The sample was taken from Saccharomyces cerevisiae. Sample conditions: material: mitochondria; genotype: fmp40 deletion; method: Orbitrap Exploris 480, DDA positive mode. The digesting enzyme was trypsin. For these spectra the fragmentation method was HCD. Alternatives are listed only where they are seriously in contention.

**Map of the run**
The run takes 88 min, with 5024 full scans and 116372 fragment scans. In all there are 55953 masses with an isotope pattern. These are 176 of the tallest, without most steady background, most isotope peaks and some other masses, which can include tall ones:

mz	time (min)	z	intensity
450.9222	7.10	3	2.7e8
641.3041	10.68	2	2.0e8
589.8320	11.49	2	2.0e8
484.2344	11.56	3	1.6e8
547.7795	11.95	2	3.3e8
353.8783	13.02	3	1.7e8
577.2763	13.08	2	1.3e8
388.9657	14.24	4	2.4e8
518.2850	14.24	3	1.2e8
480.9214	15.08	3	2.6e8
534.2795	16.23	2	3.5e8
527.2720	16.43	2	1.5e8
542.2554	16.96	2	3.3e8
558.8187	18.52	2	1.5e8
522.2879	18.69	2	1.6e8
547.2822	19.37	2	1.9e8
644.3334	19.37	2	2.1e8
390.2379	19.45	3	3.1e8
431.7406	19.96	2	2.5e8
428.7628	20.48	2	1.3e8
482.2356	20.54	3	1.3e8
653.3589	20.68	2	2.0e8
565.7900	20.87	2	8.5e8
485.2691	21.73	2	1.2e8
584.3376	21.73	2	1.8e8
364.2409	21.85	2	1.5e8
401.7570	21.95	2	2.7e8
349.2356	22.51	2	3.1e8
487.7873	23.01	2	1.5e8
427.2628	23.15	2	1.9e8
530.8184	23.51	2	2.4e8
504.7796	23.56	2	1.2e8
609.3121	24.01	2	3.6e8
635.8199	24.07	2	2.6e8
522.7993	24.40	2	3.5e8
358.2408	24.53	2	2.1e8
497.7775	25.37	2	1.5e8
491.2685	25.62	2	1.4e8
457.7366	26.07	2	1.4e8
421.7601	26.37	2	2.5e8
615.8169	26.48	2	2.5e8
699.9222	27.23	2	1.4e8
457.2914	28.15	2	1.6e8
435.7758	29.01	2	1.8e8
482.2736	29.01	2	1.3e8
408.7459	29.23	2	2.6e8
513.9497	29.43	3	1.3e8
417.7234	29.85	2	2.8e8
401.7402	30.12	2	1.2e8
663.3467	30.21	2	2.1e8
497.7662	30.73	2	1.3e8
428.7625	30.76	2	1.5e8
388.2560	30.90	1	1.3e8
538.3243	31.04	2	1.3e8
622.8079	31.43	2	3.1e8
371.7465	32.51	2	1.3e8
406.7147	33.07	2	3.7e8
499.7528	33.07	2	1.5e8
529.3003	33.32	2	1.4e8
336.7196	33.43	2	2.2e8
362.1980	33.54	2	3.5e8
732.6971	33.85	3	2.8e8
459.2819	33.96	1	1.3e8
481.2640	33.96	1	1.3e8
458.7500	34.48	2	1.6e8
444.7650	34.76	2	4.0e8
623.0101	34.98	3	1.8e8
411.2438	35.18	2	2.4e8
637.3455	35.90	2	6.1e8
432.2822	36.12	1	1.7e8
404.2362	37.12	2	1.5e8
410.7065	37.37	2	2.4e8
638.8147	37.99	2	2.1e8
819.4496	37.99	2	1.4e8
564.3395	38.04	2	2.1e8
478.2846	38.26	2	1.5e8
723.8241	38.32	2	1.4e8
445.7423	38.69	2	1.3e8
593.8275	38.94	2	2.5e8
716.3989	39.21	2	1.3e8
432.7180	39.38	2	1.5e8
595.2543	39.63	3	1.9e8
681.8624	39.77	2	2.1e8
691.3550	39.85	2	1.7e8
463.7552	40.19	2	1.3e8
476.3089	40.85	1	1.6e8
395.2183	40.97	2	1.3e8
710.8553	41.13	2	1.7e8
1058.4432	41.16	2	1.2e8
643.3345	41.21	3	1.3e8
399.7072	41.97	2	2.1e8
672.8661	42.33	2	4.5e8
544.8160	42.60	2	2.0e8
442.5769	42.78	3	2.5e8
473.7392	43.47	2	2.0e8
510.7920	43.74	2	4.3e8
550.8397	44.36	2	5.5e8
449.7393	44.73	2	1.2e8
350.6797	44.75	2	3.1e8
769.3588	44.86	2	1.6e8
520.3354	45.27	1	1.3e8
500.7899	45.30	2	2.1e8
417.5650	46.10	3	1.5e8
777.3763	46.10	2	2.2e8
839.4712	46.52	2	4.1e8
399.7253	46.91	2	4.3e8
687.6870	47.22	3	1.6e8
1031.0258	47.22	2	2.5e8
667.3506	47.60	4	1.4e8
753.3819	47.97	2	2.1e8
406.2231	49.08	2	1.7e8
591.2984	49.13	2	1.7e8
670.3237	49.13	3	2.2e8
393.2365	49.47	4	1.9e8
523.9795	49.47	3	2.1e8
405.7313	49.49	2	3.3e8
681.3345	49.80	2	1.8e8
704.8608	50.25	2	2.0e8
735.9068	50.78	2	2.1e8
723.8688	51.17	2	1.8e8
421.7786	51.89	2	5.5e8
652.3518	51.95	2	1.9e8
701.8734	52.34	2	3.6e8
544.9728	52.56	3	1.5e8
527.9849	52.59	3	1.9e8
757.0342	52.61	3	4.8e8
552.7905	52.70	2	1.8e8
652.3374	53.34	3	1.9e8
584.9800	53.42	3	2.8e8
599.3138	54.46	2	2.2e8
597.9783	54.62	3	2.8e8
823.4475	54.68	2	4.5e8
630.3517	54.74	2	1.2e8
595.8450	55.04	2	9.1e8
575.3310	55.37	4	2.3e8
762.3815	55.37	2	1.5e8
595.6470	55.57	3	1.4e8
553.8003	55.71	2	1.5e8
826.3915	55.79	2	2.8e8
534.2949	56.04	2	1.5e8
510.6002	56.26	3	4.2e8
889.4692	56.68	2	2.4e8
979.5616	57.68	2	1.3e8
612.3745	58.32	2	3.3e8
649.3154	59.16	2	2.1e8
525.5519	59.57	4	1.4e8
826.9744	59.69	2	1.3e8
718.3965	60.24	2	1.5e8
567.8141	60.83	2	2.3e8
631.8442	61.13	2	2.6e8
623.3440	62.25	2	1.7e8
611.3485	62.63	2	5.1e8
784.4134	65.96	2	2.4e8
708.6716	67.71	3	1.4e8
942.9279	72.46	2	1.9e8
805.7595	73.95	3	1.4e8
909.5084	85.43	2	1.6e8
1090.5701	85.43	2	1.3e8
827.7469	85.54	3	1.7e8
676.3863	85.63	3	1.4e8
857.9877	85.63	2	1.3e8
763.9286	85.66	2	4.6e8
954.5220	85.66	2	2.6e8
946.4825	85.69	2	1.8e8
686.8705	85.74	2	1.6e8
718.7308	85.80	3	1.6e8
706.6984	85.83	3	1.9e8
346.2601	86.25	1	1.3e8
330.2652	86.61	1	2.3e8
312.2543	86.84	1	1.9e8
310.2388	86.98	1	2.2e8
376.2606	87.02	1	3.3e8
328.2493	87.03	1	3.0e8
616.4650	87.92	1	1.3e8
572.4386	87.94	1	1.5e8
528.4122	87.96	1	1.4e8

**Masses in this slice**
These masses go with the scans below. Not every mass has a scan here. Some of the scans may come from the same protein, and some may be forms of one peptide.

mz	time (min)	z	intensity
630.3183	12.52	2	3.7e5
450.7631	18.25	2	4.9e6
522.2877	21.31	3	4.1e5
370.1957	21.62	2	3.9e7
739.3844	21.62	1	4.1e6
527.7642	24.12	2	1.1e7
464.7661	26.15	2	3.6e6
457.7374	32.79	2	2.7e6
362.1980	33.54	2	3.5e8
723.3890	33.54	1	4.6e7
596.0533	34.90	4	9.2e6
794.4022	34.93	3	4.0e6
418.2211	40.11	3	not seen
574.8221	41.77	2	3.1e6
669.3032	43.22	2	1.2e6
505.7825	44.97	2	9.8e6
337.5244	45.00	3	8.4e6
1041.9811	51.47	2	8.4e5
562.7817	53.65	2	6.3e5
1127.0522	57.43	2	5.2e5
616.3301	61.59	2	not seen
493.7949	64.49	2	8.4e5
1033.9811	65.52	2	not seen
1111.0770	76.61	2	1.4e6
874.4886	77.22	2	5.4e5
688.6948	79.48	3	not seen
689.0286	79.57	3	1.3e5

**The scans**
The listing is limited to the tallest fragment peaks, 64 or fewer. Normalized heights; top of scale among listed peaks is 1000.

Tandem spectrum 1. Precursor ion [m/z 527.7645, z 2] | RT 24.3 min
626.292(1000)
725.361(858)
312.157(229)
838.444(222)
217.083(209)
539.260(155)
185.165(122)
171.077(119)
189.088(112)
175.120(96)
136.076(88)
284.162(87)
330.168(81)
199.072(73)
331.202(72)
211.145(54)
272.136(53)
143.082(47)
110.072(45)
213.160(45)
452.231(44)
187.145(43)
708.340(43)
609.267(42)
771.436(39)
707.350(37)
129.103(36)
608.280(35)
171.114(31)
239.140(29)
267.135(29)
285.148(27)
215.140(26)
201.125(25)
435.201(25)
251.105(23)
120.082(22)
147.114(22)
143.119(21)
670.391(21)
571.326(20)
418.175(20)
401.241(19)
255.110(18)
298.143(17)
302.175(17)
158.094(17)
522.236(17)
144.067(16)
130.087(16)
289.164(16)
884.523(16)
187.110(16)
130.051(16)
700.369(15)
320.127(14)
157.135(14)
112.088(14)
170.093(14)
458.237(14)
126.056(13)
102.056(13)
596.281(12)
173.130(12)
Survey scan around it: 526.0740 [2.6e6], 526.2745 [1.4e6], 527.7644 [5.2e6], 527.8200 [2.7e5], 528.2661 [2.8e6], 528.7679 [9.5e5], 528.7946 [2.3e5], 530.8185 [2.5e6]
Best match: unknown

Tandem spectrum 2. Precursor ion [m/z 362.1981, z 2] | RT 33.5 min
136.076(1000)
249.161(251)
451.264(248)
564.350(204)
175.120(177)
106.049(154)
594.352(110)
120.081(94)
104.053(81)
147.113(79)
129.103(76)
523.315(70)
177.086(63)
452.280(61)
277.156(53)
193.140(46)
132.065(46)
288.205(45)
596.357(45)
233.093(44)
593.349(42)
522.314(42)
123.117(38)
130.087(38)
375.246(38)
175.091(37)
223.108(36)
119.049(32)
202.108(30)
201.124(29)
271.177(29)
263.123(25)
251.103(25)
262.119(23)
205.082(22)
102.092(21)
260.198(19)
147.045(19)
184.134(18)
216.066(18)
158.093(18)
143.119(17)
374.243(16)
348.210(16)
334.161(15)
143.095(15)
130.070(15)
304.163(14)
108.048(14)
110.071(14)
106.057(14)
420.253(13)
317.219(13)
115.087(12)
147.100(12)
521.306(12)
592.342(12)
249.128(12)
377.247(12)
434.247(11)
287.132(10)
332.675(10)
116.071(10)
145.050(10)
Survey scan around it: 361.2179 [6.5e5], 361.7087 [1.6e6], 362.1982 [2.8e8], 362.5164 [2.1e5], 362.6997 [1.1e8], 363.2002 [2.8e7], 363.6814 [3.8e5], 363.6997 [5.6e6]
Best match: MAFGGLK
Posterior probability: 0.90
Next best: none in contention
Source protein: Cytochrome c isoform 1 (CYC1, P00044)
Interpreted peaks:
mz,ion
147.11,y1
260.20,y2
317.22,y3
374.24,y4
521.31,y5
592.34,y6
129.10,y1-H2O
130.09,y1-NH3
175.09,a2
104.05,immonium M
120.08,immonium F

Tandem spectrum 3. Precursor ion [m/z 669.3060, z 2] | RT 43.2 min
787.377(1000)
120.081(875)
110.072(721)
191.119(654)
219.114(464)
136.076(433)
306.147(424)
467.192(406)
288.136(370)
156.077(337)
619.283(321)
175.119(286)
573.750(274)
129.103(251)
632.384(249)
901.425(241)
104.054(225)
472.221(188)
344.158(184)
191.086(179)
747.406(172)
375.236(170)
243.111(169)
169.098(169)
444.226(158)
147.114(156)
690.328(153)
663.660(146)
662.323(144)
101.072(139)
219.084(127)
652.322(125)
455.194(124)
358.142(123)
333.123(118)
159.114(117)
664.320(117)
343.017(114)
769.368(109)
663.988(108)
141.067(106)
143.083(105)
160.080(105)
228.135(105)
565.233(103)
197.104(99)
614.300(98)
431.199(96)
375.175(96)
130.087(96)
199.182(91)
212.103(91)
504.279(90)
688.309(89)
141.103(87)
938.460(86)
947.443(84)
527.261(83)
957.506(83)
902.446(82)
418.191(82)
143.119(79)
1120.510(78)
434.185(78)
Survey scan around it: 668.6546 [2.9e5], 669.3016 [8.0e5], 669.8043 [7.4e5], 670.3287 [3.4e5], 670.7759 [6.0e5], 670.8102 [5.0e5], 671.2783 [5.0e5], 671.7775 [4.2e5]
Best match: AFSMNPAFQTSH
Posterior probability: 0.99
Next best: none in contention
Source protein: Mitochondrial import receptor subunit TOM40 (TOM40, P23644)
Interpreted peaks:
mz,ion
156.08,y1
243.11,y2
344.16,y3
472.22,y4
619.28,y5
690.33,y6
787.38,y7
901.43,y8
219.11,b2
306.15,b3
455.19,y4-NH3
769.37,y7-H2O
288.14,b3-H2O
191.12,a2
141.10,int. PA-CO
169.10,int. PA
212.10,int. NP
333.12,int. SMN
444.23,int. PAFQ
101.07,immonium Q
104.05,immonium M
110.07,immonium H
120.08,immonium F

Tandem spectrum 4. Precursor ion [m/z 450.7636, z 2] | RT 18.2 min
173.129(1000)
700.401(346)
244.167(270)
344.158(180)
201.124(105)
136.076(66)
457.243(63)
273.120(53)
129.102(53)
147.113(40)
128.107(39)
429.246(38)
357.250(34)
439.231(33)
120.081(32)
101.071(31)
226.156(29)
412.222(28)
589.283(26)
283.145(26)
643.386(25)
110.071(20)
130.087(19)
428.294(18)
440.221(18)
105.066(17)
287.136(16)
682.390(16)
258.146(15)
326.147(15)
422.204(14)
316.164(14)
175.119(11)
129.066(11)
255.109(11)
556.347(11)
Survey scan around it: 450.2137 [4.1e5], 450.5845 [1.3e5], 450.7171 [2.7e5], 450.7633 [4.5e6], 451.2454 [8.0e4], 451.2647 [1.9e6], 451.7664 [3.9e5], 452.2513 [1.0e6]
Best match: SIGSQALPK
Posterior probability: 0.99
Next best: none in contention
Source protein: Mitochondrial import receptor subunit TOM40 (TOM40, P23644)
Interpreted peaks:
mz,ion
147.11,y1
244.17,y2
357.25,y3
428.29,y4
556.35,y5
643.39,y6
700.40,y7
201.12,b2
258.15,b3
129.10,y1-H2O
130.09,y1-NH3
226.16,y2-H2O
682.39,y7-H2O
173.13,a2
255.11,int. GSQ-H2O
273.12,int. GSQ
287.14,int. SQA
344.16,int. GSQA
101.07,immonium Q

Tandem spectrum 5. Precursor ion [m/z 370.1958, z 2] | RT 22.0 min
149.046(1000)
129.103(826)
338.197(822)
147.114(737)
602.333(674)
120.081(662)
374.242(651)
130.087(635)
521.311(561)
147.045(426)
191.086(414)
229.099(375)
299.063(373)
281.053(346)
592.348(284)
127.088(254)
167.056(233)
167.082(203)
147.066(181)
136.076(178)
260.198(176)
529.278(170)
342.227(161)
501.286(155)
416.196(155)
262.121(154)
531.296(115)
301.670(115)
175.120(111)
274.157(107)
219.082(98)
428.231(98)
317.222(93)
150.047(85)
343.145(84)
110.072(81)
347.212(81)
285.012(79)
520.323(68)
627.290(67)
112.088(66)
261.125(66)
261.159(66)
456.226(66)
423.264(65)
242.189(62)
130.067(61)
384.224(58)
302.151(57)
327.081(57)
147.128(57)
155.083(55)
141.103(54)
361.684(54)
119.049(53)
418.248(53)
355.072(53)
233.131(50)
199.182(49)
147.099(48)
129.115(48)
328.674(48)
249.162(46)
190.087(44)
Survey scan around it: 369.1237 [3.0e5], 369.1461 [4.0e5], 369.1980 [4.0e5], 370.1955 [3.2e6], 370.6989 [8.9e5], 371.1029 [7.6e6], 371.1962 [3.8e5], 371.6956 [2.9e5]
Compared with scan 2, the neutral mass is about 16.00 Da heavier. The peaks in common include that scan's y1, y2, y3, y4, y5 and y6.
Best match: M[Oxidation]AFGGLK
Posterior probability: 0.99
Next best: none in contention
Source protein: Cytochrome c isoform 1 (CYC1, P00044)
Interpreted peaks:
mz,ion
147.11,y1
260.20,y2
317.22,y3
374.24,y4
521.31,y5
261.16,y5^2
592.35,y6
219.08,b2
129.10,y1-H2O
130.09,y1-NH3
242.19,y2-H2O
155.08,b2-CH4SO
302.15,b3-CH4SO
416.20,b5-CH4SO
529.28,b6-CH4SO
191.09,a2
338.20,precursor-CH4SO^2
361.68,precursor-NH3^2
262.12,int. FGG
120.08,immonium F

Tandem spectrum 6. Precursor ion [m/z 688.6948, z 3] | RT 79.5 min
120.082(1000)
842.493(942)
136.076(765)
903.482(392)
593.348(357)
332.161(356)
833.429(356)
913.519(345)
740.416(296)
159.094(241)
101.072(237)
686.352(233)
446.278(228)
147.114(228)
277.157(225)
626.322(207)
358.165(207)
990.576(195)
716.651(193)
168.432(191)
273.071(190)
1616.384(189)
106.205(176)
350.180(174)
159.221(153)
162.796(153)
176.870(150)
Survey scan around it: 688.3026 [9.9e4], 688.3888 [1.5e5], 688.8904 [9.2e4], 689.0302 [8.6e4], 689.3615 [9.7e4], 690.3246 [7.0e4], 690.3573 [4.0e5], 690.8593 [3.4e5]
Best match: EVSRDVFLSQYFFTGLR
Posterior probability: 0.90
Next best: none in contention
Source protein: Mitochondrial import receptor subunit TOM40 (TOM40, P23644)
Interpreted peaks:
mz,ion
446.28,y4
593.35,y5
740.42,y6
903.48,y7
686.35,b6
833.43,b7
101.07,immonium Q
120.08,immonium F
136.08,immonium Y

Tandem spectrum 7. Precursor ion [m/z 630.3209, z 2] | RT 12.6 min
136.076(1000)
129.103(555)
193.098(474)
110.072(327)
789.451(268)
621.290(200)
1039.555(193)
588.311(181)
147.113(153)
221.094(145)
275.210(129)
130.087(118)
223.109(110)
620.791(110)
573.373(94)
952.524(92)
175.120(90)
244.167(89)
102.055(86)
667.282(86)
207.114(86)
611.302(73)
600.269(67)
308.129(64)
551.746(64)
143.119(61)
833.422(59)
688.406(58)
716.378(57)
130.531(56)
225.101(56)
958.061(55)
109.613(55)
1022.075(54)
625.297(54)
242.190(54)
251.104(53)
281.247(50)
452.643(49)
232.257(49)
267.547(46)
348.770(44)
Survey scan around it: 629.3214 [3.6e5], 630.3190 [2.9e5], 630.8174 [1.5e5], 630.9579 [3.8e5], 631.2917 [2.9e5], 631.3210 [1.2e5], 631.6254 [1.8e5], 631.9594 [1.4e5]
Best match: GYSYTDANIKK
Posterior probability: 0.99
Next best: none in contention
Source protein: Cytochrome c isoform 1 (CYC1, P00044)
Interpreted peaks:
mz,ion
147.11,y1
275.21,y2
573.37,y5
688.41,y6
789.45,y7
952.52,y8
1039.56,y9
221.09,b2
308.13,b3
129.10,y1-H2O
130.09,y1-NH3
193.10,a2
223.11,int. YS-CO
242.19,int. IK
251.10,int. YS
136.08,immonium Y

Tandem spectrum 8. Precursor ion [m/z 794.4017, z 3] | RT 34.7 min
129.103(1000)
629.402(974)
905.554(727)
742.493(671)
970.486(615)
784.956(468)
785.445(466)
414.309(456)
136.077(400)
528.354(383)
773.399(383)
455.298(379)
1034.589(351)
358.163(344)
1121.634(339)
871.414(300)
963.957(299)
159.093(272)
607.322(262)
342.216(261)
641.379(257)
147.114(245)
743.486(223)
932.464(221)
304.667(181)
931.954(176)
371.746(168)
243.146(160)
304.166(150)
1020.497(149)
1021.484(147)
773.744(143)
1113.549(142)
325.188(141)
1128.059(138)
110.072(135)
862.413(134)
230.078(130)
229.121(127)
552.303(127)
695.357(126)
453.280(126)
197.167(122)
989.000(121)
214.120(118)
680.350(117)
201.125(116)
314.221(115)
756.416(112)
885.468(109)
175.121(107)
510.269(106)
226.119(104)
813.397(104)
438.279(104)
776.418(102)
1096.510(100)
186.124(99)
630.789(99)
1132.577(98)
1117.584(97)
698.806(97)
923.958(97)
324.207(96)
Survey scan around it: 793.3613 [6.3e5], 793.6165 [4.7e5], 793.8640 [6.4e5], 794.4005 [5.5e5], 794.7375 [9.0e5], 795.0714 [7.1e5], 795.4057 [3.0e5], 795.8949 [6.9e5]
Best match: KNVLWDENNM[Oxidation]SEYLTNPK[Trimethyl]K
Posterior probability: 0.85
Next best: anything else, probability 0.15
Source protein: Cytochrome c isoform 1 (CYC1, P00044)
Interpreted peaks:
mz,ion
147.11,y1
414.31,y3
528.35,y4
629.40,y5
742.49,y6
371.75,y6^2
905.55,y7
453.28,y7^2
1034.59,y8
1121.63,y9
813.40,y13^2
963.96,y15^2
1020.50,y16^2
243.15,b2
342.22,b3
455.30,b4
641.38,b5
756.42,b6
885.47,b7
1113.55,b9
630.79,b10^2
129.10,y1-H2O
552.30,y9-H2O^2
862.41,y14-NH3^2
931.95,y15-CH4SO^2
226.12,b2-NH3
324.21,b3-H2O
325.19,b3-NH3
438.28,b4-NH3
1096.51,b9-NH3
314.22,a3
186.12,int. NV-CO
214.12,int. NV
136.08,immonium Y
159.09,immonium W
932.46,y15-CH4SO^2 iso1

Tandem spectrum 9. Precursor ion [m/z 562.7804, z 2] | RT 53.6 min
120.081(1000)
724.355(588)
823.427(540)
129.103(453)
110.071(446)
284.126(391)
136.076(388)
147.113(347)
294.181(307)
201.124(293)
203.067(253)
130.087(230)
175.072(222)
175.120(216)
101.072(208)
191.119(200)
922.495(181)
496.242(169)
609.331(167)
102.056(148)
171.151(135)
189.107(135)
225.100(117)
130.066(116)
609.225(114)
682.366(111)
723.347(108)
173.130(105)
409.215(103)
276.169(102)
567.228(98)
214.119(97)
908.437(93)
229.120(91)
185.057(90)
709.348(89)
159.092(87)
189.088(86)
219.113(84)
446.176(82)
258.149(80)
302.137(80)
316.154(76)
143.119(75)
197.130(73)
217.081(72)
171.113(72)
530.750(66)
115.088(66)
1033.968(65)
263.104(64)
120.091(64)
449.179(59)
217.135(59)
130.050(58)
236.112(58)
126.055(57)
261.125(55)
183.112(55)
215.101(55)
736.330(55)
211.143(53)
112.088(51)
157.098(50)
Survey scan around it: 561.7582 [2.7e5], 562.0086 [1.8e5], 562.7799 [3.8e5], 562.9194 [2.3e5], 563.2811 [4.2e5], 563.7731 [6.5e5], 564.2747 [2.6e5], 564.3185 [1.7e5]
Best match: DSVVDLSDFK
Posterior probability: 0.99
Next best: none in contention
Source protein: Truncated non-functional calcium-binding mitochondrial carrier SAL1-1 (SAL1, D6W196)
Interpreted peaks:
mz,ion
147.11,y1
294.18,y2
409.22,y3
496.24,y4
609.33,y5
724.36,y6
823.43,y7
922.50,y8
203.07,b2
302.14,b3
129.10,y1-H2O
130.09,y1-NH3
185.06,b2-H2O
284.13,b3-H2O
175.07,a2
173.13,int. LS-CO
201.12,int. LS
229.12,int. DL
263.10,int. DF
316.15,int. DLS
120.08,immonium F

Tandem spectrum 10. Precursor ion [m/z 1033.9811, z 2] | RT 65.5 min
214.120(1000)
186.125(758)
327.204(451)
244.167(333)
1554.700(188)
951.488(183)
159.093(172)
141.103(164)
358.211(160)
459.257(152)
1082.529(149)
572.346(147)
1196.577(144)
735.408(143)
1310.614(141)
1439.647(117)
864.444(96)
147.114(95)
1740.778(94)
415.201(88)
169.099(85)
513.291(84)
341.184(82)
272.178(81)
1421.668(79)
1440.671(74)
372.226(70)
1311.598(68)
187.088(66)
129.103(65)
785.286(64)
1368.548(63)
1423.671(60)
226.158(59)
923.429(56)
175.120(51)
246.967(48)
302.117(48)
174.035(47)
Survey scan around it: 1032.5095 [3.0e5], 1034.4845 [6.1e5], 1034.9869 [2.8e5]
Best match: NVLWDENNMSEYLTNPK
Posterior probability: 0.99
Next best: none in contention
Source protein: Cytochrome c isoform 1 (CYC1, P00044)
Interpreted peaks:
mz,ion
147.11,y1
244.17,y2
358.21,y3
459.26,y4
572.35,y5
735.41,y6
864.44,y7
951.49,y8
1082.53,y9
1196.58,y10
1310.61,y11
1439.65,y12
1554.70,y13
1740.78,y14
214.12,b2
327.20,b3
513.29,b4
129.10,y1-H2O
226.16,y2-H2O
341.18,y3-NH3
1421.67,y12-H2O
186.13,a2
302.12,int. WD
415.20,int. LWD
159.09,immonium W

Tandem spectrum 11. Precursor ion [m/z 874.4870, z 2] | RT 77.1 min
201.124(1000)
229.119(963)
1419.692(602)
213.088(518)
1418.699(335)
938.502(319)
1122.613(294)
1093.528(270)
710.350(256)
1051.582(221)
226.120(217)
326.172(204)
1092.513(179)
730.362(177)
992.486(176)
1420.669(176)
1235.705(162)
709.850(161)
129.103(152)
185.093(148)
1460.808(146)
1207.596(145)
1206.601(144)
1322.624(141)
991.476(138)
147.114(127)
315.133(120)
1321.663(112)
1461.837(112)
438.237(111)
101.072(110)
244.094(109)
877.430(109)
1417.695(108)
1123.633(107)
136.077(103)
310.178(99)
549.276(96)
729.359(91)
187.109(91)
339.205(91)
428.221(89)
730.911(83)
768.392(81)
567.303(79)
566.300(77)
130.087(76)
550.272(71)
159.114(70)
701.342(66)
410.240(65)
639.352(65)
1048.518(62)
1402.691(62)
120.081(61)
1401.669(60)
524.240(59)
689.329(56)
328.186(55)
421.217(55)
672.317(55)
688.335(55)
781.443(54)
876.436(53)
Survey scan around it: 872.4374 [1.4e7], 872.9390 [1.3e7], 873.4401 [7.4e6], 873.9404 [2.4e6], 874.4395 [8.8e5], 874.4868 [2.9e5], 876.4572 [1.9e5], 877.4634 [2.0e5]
Best match: SVTPQLALGLETLYSR
Posterior probability: 0.99
Next best: none in contention
Source protein: Mitochondrial import receptor subunit TOM40 (TOM40, P23644)
Interpreted peaks:
mz,ion
639.35,y5
768.39,y6
938.50,y8
1051.58,y9
1122.61,y10
1235.71,y11
1460.81,y13
730.91,y13^2
781.44,y14^2
187.11,b2
159.11,a2
101.07,immonium Q
136.08,immonium Y

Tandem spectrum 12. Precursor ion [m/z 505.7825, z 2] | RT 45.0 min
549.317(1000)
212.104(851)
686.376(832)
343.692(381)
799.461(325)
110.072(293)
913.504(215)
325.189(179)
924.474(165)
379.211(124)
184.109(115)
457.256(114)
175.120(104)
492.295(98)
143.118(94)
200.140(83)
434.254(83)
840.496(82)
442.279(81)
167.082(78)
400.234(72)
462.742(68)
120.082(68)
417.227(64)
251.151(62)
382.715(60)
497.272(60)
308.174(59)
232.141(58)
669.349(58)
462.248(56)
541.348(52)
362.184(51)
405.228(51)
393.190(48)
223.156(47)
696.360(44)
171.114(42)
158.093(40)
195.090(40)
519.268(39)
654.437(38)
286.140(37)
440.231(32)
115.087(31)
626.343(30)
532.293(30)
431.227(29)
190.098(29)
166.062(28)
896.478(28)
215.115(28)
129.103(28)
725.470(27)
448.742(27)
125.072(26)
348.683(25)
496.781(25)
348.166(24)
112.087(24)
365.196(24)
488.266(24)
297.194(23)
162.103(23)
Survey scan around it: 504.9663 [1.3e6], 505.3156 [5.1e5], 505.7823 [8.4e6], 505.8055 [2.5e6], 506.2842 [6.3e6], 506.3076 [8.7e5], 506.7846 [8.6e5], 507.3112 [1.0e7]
Best match: PNLHGIFGR
Posterior probability: 0.90
Next best: PNLHGLFGR, probability 0.10
Mass alone cannot separate the I and L versions.
Source protein: Cytochrome c isoform 1 (CYC1, P00044) (or a close relative)
Interpreted peaks for the leading candidate:
mz,ion
175.12,y1
232.14,y2
379.21,y3
492.30,y4
549.32,y5
686.38,y6
343.69,y6^2
799.46,y7
400.23,y7^2
913.50,y8
457.26,y8^2
212.10,b2
325.19,b3
462.25,b4
519.27,b5
158.09,y1-NH3
215.12,y2-NH3
362.18,y3-NH3
532.29,y5-NH3
669.35,y6-NH3
896.48,y8-NH3
448.74,y8-NH3^2
184.11,a2
297.19,a3
434.25,a4
496.78,precursor-H2O^2
497.27,precursor-NH3^2
143.12,int. GI-CO
171.11,int. GI
195.09,int. HG
223.16,int. LH-CO
251.15,int. LH
308.17,int. LHG
365.20,int. NLH
110.07,immonium H
112.09,immonium R-NH3
120.08,immonium F

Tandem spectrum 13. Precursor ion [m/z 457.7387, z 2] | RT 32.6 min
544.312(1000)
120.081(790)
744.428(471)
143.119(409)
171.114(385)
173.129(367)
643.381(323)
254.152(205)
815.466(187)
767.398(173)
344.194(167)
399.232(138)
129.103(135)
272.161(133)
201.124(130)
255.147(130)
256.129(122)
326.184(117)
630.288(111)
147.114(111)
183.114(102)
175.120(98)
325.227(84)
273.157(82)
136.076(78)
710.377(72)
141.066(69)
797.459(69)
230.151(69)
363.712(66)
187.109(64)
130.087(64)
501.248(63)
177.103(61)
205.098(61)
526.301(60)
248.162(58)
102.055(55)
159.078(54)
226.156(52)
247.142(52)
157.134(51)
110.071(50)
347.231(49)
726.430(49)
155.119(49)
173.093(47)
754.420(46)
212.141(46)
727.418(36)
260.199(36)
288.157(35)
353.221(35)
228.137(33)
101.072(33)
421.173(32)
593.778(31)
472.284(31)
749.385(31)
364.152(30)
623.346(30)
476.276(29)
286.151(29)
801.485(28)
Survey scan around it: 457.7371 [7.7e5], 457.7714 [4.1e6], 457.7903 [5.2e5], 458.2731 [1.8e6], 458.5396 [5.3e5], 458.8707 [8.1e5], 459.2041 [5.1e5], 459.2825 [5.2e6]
Best match: FGSFEVTK
Posterior probability: 0.99
Next best: none in contention
Source protein: Truncated non-functional calcium-binding mitochondrial carrier SAL1-1 (SAL1, D6W196)
Interpreted peaks:
mz,ion
147.11,y1
248.16,y2
347.23,y3
476.28,y4
623.35,y5
710.38,y6
767.40,y7
205.10,b2
129.10,y1-H2O
130.09,y1-NH3
230.15,y2-H2O
749.39,y7-H2O
177.10,a2
364.15,int. SFE
421.17,int. GSFE
102.06,immonium E
120.08,immonium F

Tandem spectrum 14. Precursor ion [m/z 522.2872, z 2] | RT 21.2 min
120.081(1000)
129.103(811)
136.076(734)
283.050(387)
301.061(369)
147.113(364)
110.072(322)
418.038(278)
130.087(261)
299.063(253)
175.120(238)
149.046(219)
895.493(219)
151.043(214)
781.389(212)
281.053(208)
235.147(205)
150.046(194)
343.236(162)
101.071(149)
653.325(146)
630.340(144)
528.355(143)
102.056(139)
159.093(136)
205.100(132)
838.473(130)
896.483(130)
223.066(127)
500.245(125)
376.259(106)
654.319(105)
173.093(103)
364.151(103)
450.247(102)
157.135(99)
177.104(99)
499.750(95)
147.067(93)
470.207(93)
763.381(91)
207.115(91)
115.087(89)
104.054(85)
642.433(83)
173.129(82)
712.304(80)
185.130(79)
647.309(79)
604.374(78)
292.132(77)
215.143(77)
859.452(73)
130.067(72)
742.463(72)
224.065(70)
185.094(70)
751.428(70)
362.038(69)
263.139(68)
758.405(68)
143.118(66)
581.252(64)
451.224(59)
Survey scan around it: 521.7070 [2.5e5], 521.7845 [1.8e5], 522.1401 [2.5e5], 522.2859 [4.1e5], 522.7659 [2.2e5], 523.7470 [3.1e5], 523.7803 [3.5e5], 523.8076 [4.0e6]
Best match: FGSFEVTKK via the M+1 peak
Posterior probability: 0.99
Next best: none in contention
Source protein: Truncated non-functional calcium-binding mitochondrial carrier SAL1-1 (SAL1, D6W196)
Interpreted peaks:
mz,ion
147.11,y1
376.26,y3
604.37,y5
751.43,y6
838.47,y7
895.49,y8
205.10,b2
292.13,b3
129.10,y1-H2O
130.09,y1-NH3
177.10,a2
364.15,int. SFE
102.06,immonium E
120.08,immonium F

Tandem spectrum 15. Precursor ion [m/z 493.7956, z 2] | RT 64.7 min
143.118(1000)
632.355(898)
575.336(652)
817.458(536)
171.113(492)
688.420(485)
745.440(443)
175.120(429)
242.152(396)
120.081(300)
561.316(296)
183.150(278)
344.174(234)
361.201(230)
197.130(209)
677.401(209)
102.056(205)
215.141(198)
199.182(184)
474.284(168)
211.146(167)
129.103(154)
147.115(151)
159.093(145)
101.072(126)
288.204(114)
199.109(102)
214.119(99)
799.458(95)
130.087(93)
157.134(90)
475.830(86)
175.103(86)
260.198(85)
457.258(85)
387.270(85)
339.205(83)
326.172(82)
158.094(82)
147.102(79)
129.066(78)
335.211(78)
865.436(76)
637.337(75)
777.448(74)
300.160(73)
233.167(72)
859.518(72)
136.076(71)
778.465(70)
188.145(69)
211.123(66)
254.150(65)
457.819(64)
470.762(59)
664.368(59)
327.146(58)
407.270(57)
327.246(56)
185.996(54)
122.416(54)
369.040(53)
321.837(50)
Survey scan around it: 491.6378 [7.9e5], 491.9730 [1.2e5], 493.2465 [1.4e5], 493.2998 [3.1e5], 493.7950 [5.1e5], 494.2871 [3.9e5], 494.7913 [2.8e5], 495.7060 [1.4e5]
Best match: GALIASLWR
Posterior probability: 0.99
Next best: none in contention
Source protein: Mitochondrial import receptor subunit TOM40 (TOM40, P23644)
Interpreted peaks:
mz,ion
175.12,y1
361.20,y2
474.28,y3
561.32,y4
632.36,y5
745.44,y6
129.07,b2
242.15,b3
158.09,y1-NH3
344.17,y2-NH3
457.26,y3-NH3
101.07,a2
159.09,immonium W

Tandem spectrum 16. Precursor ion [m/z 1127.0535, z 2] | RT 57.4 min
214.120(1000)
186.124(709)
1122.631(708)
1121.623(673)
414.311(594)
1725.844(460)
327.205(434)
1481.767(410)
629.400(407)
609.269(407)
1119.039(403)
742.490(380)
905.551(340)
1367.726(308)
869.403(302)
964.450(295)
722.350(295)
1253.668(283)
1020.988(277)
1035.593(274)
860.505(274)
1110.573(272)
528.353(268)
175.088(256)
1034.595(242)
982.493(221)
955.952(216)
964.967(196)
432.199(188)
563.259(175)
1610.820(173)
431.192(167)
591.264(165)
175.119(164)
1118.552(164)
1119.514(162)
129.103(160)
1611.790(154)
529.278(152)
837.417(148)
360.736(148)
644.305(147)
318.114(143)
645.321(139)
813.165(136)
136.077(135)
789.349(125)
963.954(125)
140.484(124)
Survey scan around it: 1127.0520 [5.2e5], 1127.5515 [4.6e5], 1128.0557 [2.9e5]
Relative to scan 8, this peptide measures about 128.09 Da lighter. The peaks in common include that scan's y3, y4, y5, y6, y7, y8, y9 and y15^2. Shifted by that mass: scan 8's b3 to 214.12 (b2 here), b4 to 327.21 (b3 here).
Best match: NVLWDENNM[Oxidation]SEYLTNPK[Trimethyl]K
Posterior probability: 0.65
Next best: NVLW[Oxidation]DENNMSEYLTNPK[Trimethyl]K, probability 0.25
Localization is not certain.
Source protein: Cytochrome c isoform 1 (CYC1, P00044)
Interpreted peaks for the leading candidate:
mz,ion
414.31,y3
528.35,y4
629.40,y5
742.49,y6
905.55,y7
1034.60,y8
1121.62,y9
963.95,y15^2
214.12,b2
327.21,b3
129.10,y1-H2O
186.12,a2
136.08,immonium Y
1035.59,y8 iso1
1122.63,y9 iso1

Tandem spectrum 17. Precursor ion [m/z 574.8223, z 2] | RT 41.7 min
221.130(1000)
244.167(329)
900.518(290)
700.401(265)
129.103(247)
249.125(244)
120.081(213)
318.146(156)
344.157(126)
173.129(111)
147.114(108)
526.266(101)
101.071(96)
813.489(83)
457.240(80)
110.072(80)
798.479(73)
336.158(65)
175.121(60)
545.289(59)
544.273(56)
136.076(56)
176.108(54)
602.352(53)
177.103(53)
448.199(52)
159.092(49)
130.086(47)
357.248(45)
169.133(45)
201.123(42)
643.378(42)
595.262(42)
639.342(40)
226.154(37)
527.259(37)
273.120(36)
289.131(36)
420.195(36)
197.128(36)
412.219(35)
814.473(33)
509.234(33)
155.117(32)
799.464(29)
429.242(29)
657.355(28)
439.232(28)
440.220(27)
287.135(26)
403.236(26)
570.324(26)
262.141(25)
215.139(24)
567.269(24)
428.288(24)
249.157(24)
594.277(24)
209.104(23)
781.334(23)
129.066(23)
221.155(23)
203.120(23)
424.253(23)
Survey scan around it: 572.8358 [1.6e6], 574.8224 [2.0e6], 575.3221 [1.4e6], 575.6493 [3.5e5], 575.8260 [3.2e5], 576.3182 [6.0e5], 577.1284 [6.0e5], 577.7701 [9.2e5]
Compared with scan 4, the neutral mass is about 248.12 Da heavier. Shared peaks include that scan's y1, y2, y3, y4, y6 and y7.
Best match: TFSIGSQALPK
Posterior probability: 0.99
Next best: none in contention
Source protein: Mitochondrial import receptor subunit TOM40 (TOM40, P23644)
Interpreted peaks:
mz,ion
147.11,y1
244.17,y2
357.25,y3
428.29,y4
643.38,y6
700.40,y7
813.49,y8
900.52,y9
249.13,b2
336.16,b3
129.10,y1-H2O
130.09,y1-NH3
226.15,y2-H2O
318.15,b3-H2O
221.13,a2
173.13,int. SI-CO
201.12,int. SI
273.12,int. GSQ
287.14,int. SQA
344.16,int. GSQA
101.07,immonium Q
120.08,immonium F

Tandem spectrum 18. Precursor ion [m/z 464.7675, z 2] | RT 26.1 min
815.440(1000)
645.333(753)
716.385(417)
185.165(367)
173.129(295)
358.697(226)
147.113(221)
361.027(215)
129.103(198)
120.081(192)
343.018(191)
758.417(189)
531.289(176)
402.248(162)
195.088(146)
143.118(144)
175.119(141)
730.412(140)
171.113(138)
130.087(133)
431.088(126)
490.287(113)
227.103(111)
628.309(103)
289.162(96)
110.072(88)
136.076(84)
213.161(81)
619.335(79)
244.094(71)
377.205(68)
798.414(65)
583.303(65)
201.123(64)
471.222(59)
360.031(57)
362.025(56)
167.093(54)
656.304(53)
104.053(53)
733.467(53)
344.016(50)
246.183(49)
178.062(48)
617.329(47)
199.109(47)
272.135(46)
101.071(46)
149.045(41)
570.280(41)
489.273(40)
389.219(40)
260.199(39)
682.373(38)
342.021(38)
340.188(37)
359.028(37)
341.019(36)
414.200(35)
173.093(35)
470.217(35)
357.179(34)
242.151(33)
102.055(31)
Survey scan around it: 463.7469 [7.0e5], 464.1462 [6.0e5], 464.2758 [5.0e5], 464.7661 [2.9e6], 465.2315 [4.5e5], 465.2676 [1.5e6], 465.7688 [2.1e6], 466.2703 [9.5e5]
Best match: IGINEINR
Posterior probability: 0.99
Next best: none in contention
Source protein: Truncated non-functional calcium-binding mitochondrial carrier SAL1-1 (SAL1, D6W196)
Interpreted peaks:
mz,ion
175.12,y1
289.16,y2
402.25,y3
531.29,y4
645.33,y5
758.42,y6
815.44,y7
171.11,b2
272.14,y2-NH3
628.31,y5-NH3
798.41,y7-NH3
143.12,a2
357.18,int. INE
414.20,int. GINE
471.22,int. NEIN
102.06,immonium E

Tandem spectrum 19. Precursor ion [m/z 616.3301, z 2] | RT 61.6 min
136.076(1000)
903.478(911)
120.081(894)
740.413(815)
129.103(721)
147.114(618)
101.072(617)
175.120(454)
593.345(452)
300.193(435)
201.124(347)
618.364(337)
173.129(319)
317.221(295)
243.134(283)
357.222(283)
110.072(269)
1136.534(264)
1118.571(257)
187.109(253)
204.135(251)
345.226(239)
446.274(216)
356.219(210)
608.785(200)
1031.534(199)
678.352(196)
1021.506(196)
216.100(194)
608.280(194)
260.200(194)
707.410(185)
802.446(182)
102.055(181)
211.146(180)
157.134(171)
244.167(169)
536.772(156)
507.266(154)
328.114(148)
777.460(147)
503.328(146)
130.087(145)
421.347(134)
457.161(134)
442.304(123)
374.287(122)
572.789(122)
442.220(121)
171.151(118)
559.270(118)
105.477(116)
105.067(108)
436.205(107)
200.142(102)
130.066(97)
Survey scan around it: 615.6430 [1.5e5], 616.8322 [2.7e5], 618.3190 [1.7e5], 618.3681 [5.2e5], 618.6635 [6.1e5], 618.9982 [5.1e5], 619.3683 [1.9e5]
Relative to scan 6, the neutral mass is about 832.42 Da lighter. The peaks in common include scan 6's y4, y5, y6 and y7.
Best match: LSQYFFTGLR
Posterior probability: 0.99
Next best: none in contention
Source protein: Mitochondrial import receptor subunit TOM40 (TOM40, P23644)
Interpreted peaks:
mz,ion
175.12,y1
345.23,y3
446.27,y4
593.35,y5
740.41,y6
903.48,y7
1031.53,y8
1118.57,y9
201.12,b2
507.27,y8-H2O^2
173.13,a2
216.10,int. SQ
101.07,immonium Q
120.08,immonium F
136.08,immonium Y

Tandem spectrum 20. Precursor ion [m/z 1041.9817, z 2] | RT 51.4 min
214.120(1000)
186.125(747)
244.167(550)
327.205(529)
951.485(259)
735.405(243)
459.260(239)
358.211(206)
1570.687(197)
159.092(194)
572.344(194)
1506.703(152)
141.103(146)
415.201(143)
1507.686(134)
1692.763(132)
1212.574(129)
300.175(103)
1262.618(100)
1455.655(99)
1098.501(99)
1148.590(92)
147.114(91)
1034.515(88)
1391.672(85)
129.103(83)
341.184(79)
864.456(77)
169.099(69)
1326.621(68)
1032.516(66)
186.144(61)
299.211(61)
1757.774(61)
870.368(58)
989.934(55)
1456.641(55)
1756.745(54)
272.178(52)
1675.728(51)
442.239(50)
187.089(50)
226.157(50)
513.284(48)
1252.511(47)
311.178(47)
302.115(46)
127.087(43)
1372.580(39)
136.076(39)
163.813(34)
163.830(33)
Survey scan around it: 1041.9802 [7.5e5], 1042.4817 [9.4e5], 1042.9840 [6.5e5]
Relative to scan 10, this peptide measures about 16.00 Da heavier. The peaks in common include scan 10's y1, y2, y3, y4, y5, y6, y7 and y8. Moved by the same mass: scan 10's y10 to 1212.57, y11 to 1326.62, y12 to 1455.66, y13 to 1570.69, y14 to 1756.75.
Best match: NVLWDENNM[Oxidation]SEYLTNPK
Posterior probability: 0.99
Next best: none in contention
Source protein: Cytochrome c isoform 1 (CYC1, P00044)
Interpreted peaks:
mz,ion
147.11,y1
244.17,y2
358.21,y3
459.26,y4
572.34,y5
735.41,y6
864.46,y7
951.49,y8
1212.57,y10
1326.62,y11
1455.66,y12
1570.69,y13
1756.75,y14
214.12,b2
327.21,b3
513.28,b4
129.10,y1-H2O
226.16,y2-H2O
341.18,y3-NH3
442.24,y4-NH3
1262.62,y11-CH4SO
1692.76,y14-CH4SO
870.37,y14-NH3^2
186.13,a2
299.21,a3
272.18,int. LW-CO
300.18,int. LW
302.12,int. WD
415.20,int. LWD
136.08,immonium Y
159.09,immonium W

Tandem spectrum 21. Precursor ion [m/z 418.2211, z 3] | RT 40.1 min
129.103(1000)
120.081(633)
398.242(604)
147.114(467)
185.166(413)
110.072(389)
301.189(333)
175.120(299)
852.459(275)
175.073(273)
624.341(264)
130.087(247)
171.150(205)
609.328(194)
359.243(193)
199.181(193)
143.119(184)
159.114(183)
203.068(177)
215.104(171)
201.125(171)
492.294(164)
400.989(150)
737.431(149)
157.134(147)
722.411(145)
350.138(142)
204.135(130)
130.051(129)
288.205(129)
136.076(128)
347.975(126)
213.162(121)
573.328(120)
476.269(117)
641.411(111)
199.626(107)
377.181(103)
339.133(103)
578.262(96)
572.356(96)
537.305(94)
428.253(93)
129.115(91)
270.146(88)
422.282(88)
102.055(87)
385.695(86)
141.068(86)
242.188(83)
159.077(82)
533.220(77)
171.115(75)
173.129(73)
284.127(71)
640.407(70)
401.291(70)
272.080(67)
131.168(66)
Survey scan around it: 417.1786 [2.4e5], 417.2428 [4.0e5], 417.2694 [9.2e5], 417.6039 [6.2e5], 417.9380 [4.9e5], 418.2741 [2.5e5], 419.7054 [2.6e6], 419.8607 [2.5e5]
Relative to scan 9, this peptide measures about 128.10 Da heavier. Shared peaks include that scan's b2 and y1. Shifted by that mass: scan 9's y2 to 422.28 (y3 here), y3 to 537.31 (y4 here), y4 to 624.34 (y5 here), y5 to 737.43 (y6 here), y6 to 852.46 (y7 here).
Best match: DSVVDLSDFKK
Posterior probability: 0.99
Next best: none in contention
Source protein: Truncated non-functional calcium-binding mitochondrial carrier SAL1-1 (SAL1, D6W196)
Interpreted peaks:
mz,ion
147.11,y1
422.28,y3
537.31,y4
624.34,y5
737.43,y6
852.46,y7
476.27,y8^2
203.07,b2
129.10,y1-H2O
130.09,y1-NH3
284.13,b3-H2O
175.07,a2
350.14,int. SDF
120.08,immonium F

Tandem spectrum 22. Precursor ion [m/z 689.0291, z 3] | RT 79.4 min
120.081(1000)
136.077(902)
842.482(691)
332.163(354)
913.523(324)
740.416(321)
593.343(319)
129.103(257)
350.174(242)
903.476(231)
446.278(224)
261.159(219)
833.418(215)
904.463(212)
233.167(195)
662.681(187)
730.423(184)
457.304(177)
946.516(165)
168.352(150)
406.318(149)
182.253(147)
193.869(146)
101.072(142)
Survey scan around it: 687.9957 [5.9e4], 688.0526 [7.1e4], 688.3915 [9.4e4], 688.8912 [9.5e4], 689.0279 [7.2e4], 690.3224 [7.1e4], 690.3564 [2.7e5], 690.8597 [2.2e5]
Best match: EVSRDVFLSQYFFTGLR via the M+1 peak
Posterior probability: 0.90
Next best: none in contention
Source protein: Mitochondrial import receptor subunit TOM40 (TOM40, P23644)
Interpreted peaks:
mz,ion
446.28,y4
593.34,y5
740.42,y6
903.48,y7
833.42,b7
946.52,b8
233.17,int. FL-CO
261.16,int. FL
101.07,immonium Q
120.08,immonium F
136.08,immonium Y

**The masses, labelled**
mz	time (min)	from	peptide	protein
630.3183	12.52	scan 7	GYSYTDANIKK	CYC1
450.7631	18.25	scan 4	SIGSQALPK	TOM40
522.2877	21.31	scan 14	FGSFEVTKK via the M+1 peak	SAL1
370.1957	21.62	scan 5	M[Oxidation]AFGGLK	CYC1
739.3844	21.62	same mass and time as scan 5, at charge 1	M[Oxidation]AFGGLK	CYC1
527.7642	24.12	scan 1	unlabelled	-
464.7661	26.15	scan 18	IGINEINR	SAL1
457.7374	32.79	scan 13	FGSFEVTK	SAL1
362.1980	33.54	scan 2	MAFGGLK	CYC1
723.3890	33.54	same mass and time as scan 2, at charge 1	MAFGGLK	CYC1
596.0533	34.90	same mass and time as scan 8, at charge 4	KNVLWDENNM[Oxidation]SEYLTNPK[Trimethyl]K	CYC1
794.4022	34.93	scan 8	KNVLWDENNM[Oxidation]SEYLTNPK[Trimethyl]K	CYC1
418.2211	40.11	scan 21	DSVVDLSDFKK	SAL1
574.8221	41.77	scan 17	TFSIGSQALPK	TOM40
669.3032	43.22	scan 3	AFSMNPAFQTSH	TOM40
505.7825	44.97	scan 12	PNLHGIFGR	CYC1 (or a close relative)
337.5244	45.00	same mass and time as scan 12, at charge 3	PNLHGIFGR	CYC1 (or a close relative)
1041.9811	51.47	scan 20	NVLWDENNM[Oxidation]SEYLTNPK	CYC1
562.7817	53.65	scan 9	DSVVDLSDFK	SAL1
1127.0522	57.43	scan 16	NVLWDENNM[Oxidation]SEYLTNPK[Trimethyl]K (site uncertain)	CYC1
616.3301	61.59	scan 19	LSQYFFTGLR	TOM40
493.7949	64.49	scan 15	GALIASLWR	TOM40
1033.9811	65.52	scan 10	NVLWDENNMSEYLTNPK	CYC1
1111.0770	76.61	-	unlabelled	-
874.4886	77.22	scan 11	SVTPQLALGLETLYSR	TOM40
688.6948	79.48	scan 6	EVSRDVFLSQYFFTGLR	TOM40
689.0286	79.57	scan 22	EVSRDVFLSQYFFTGLR via the M+1 peak	TOM40

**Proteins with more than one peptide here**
- Scans 2, 5, 7, 8, 10, 12, 16 and 20: 6 peptides of Cytochrome c isoform 1 (CYC1, P00044). These scans cover residues 36-44, 51-79 and 86-92 of its 109 residues. 1 of the peptides could also come from a close relative.
- Scans 3, 4, 6, 11, 15, 17, 19 and 22: 7 peptides of Mitochondrial import receptor subunit TOM40 (TOM40, P23644). These scans cover residues 69-85, 91-113, 204-219 and 253-261 of its 387 residues.
- Scans 9, 13, 14, 18 and 21: 5 peptides of Truncated non-functional calcium-binding mitochondrial carrier SAL1-1 (SAL1, D6W196). These scans cover residues 66-76, 100-107 and 323-331 of its 494 residues.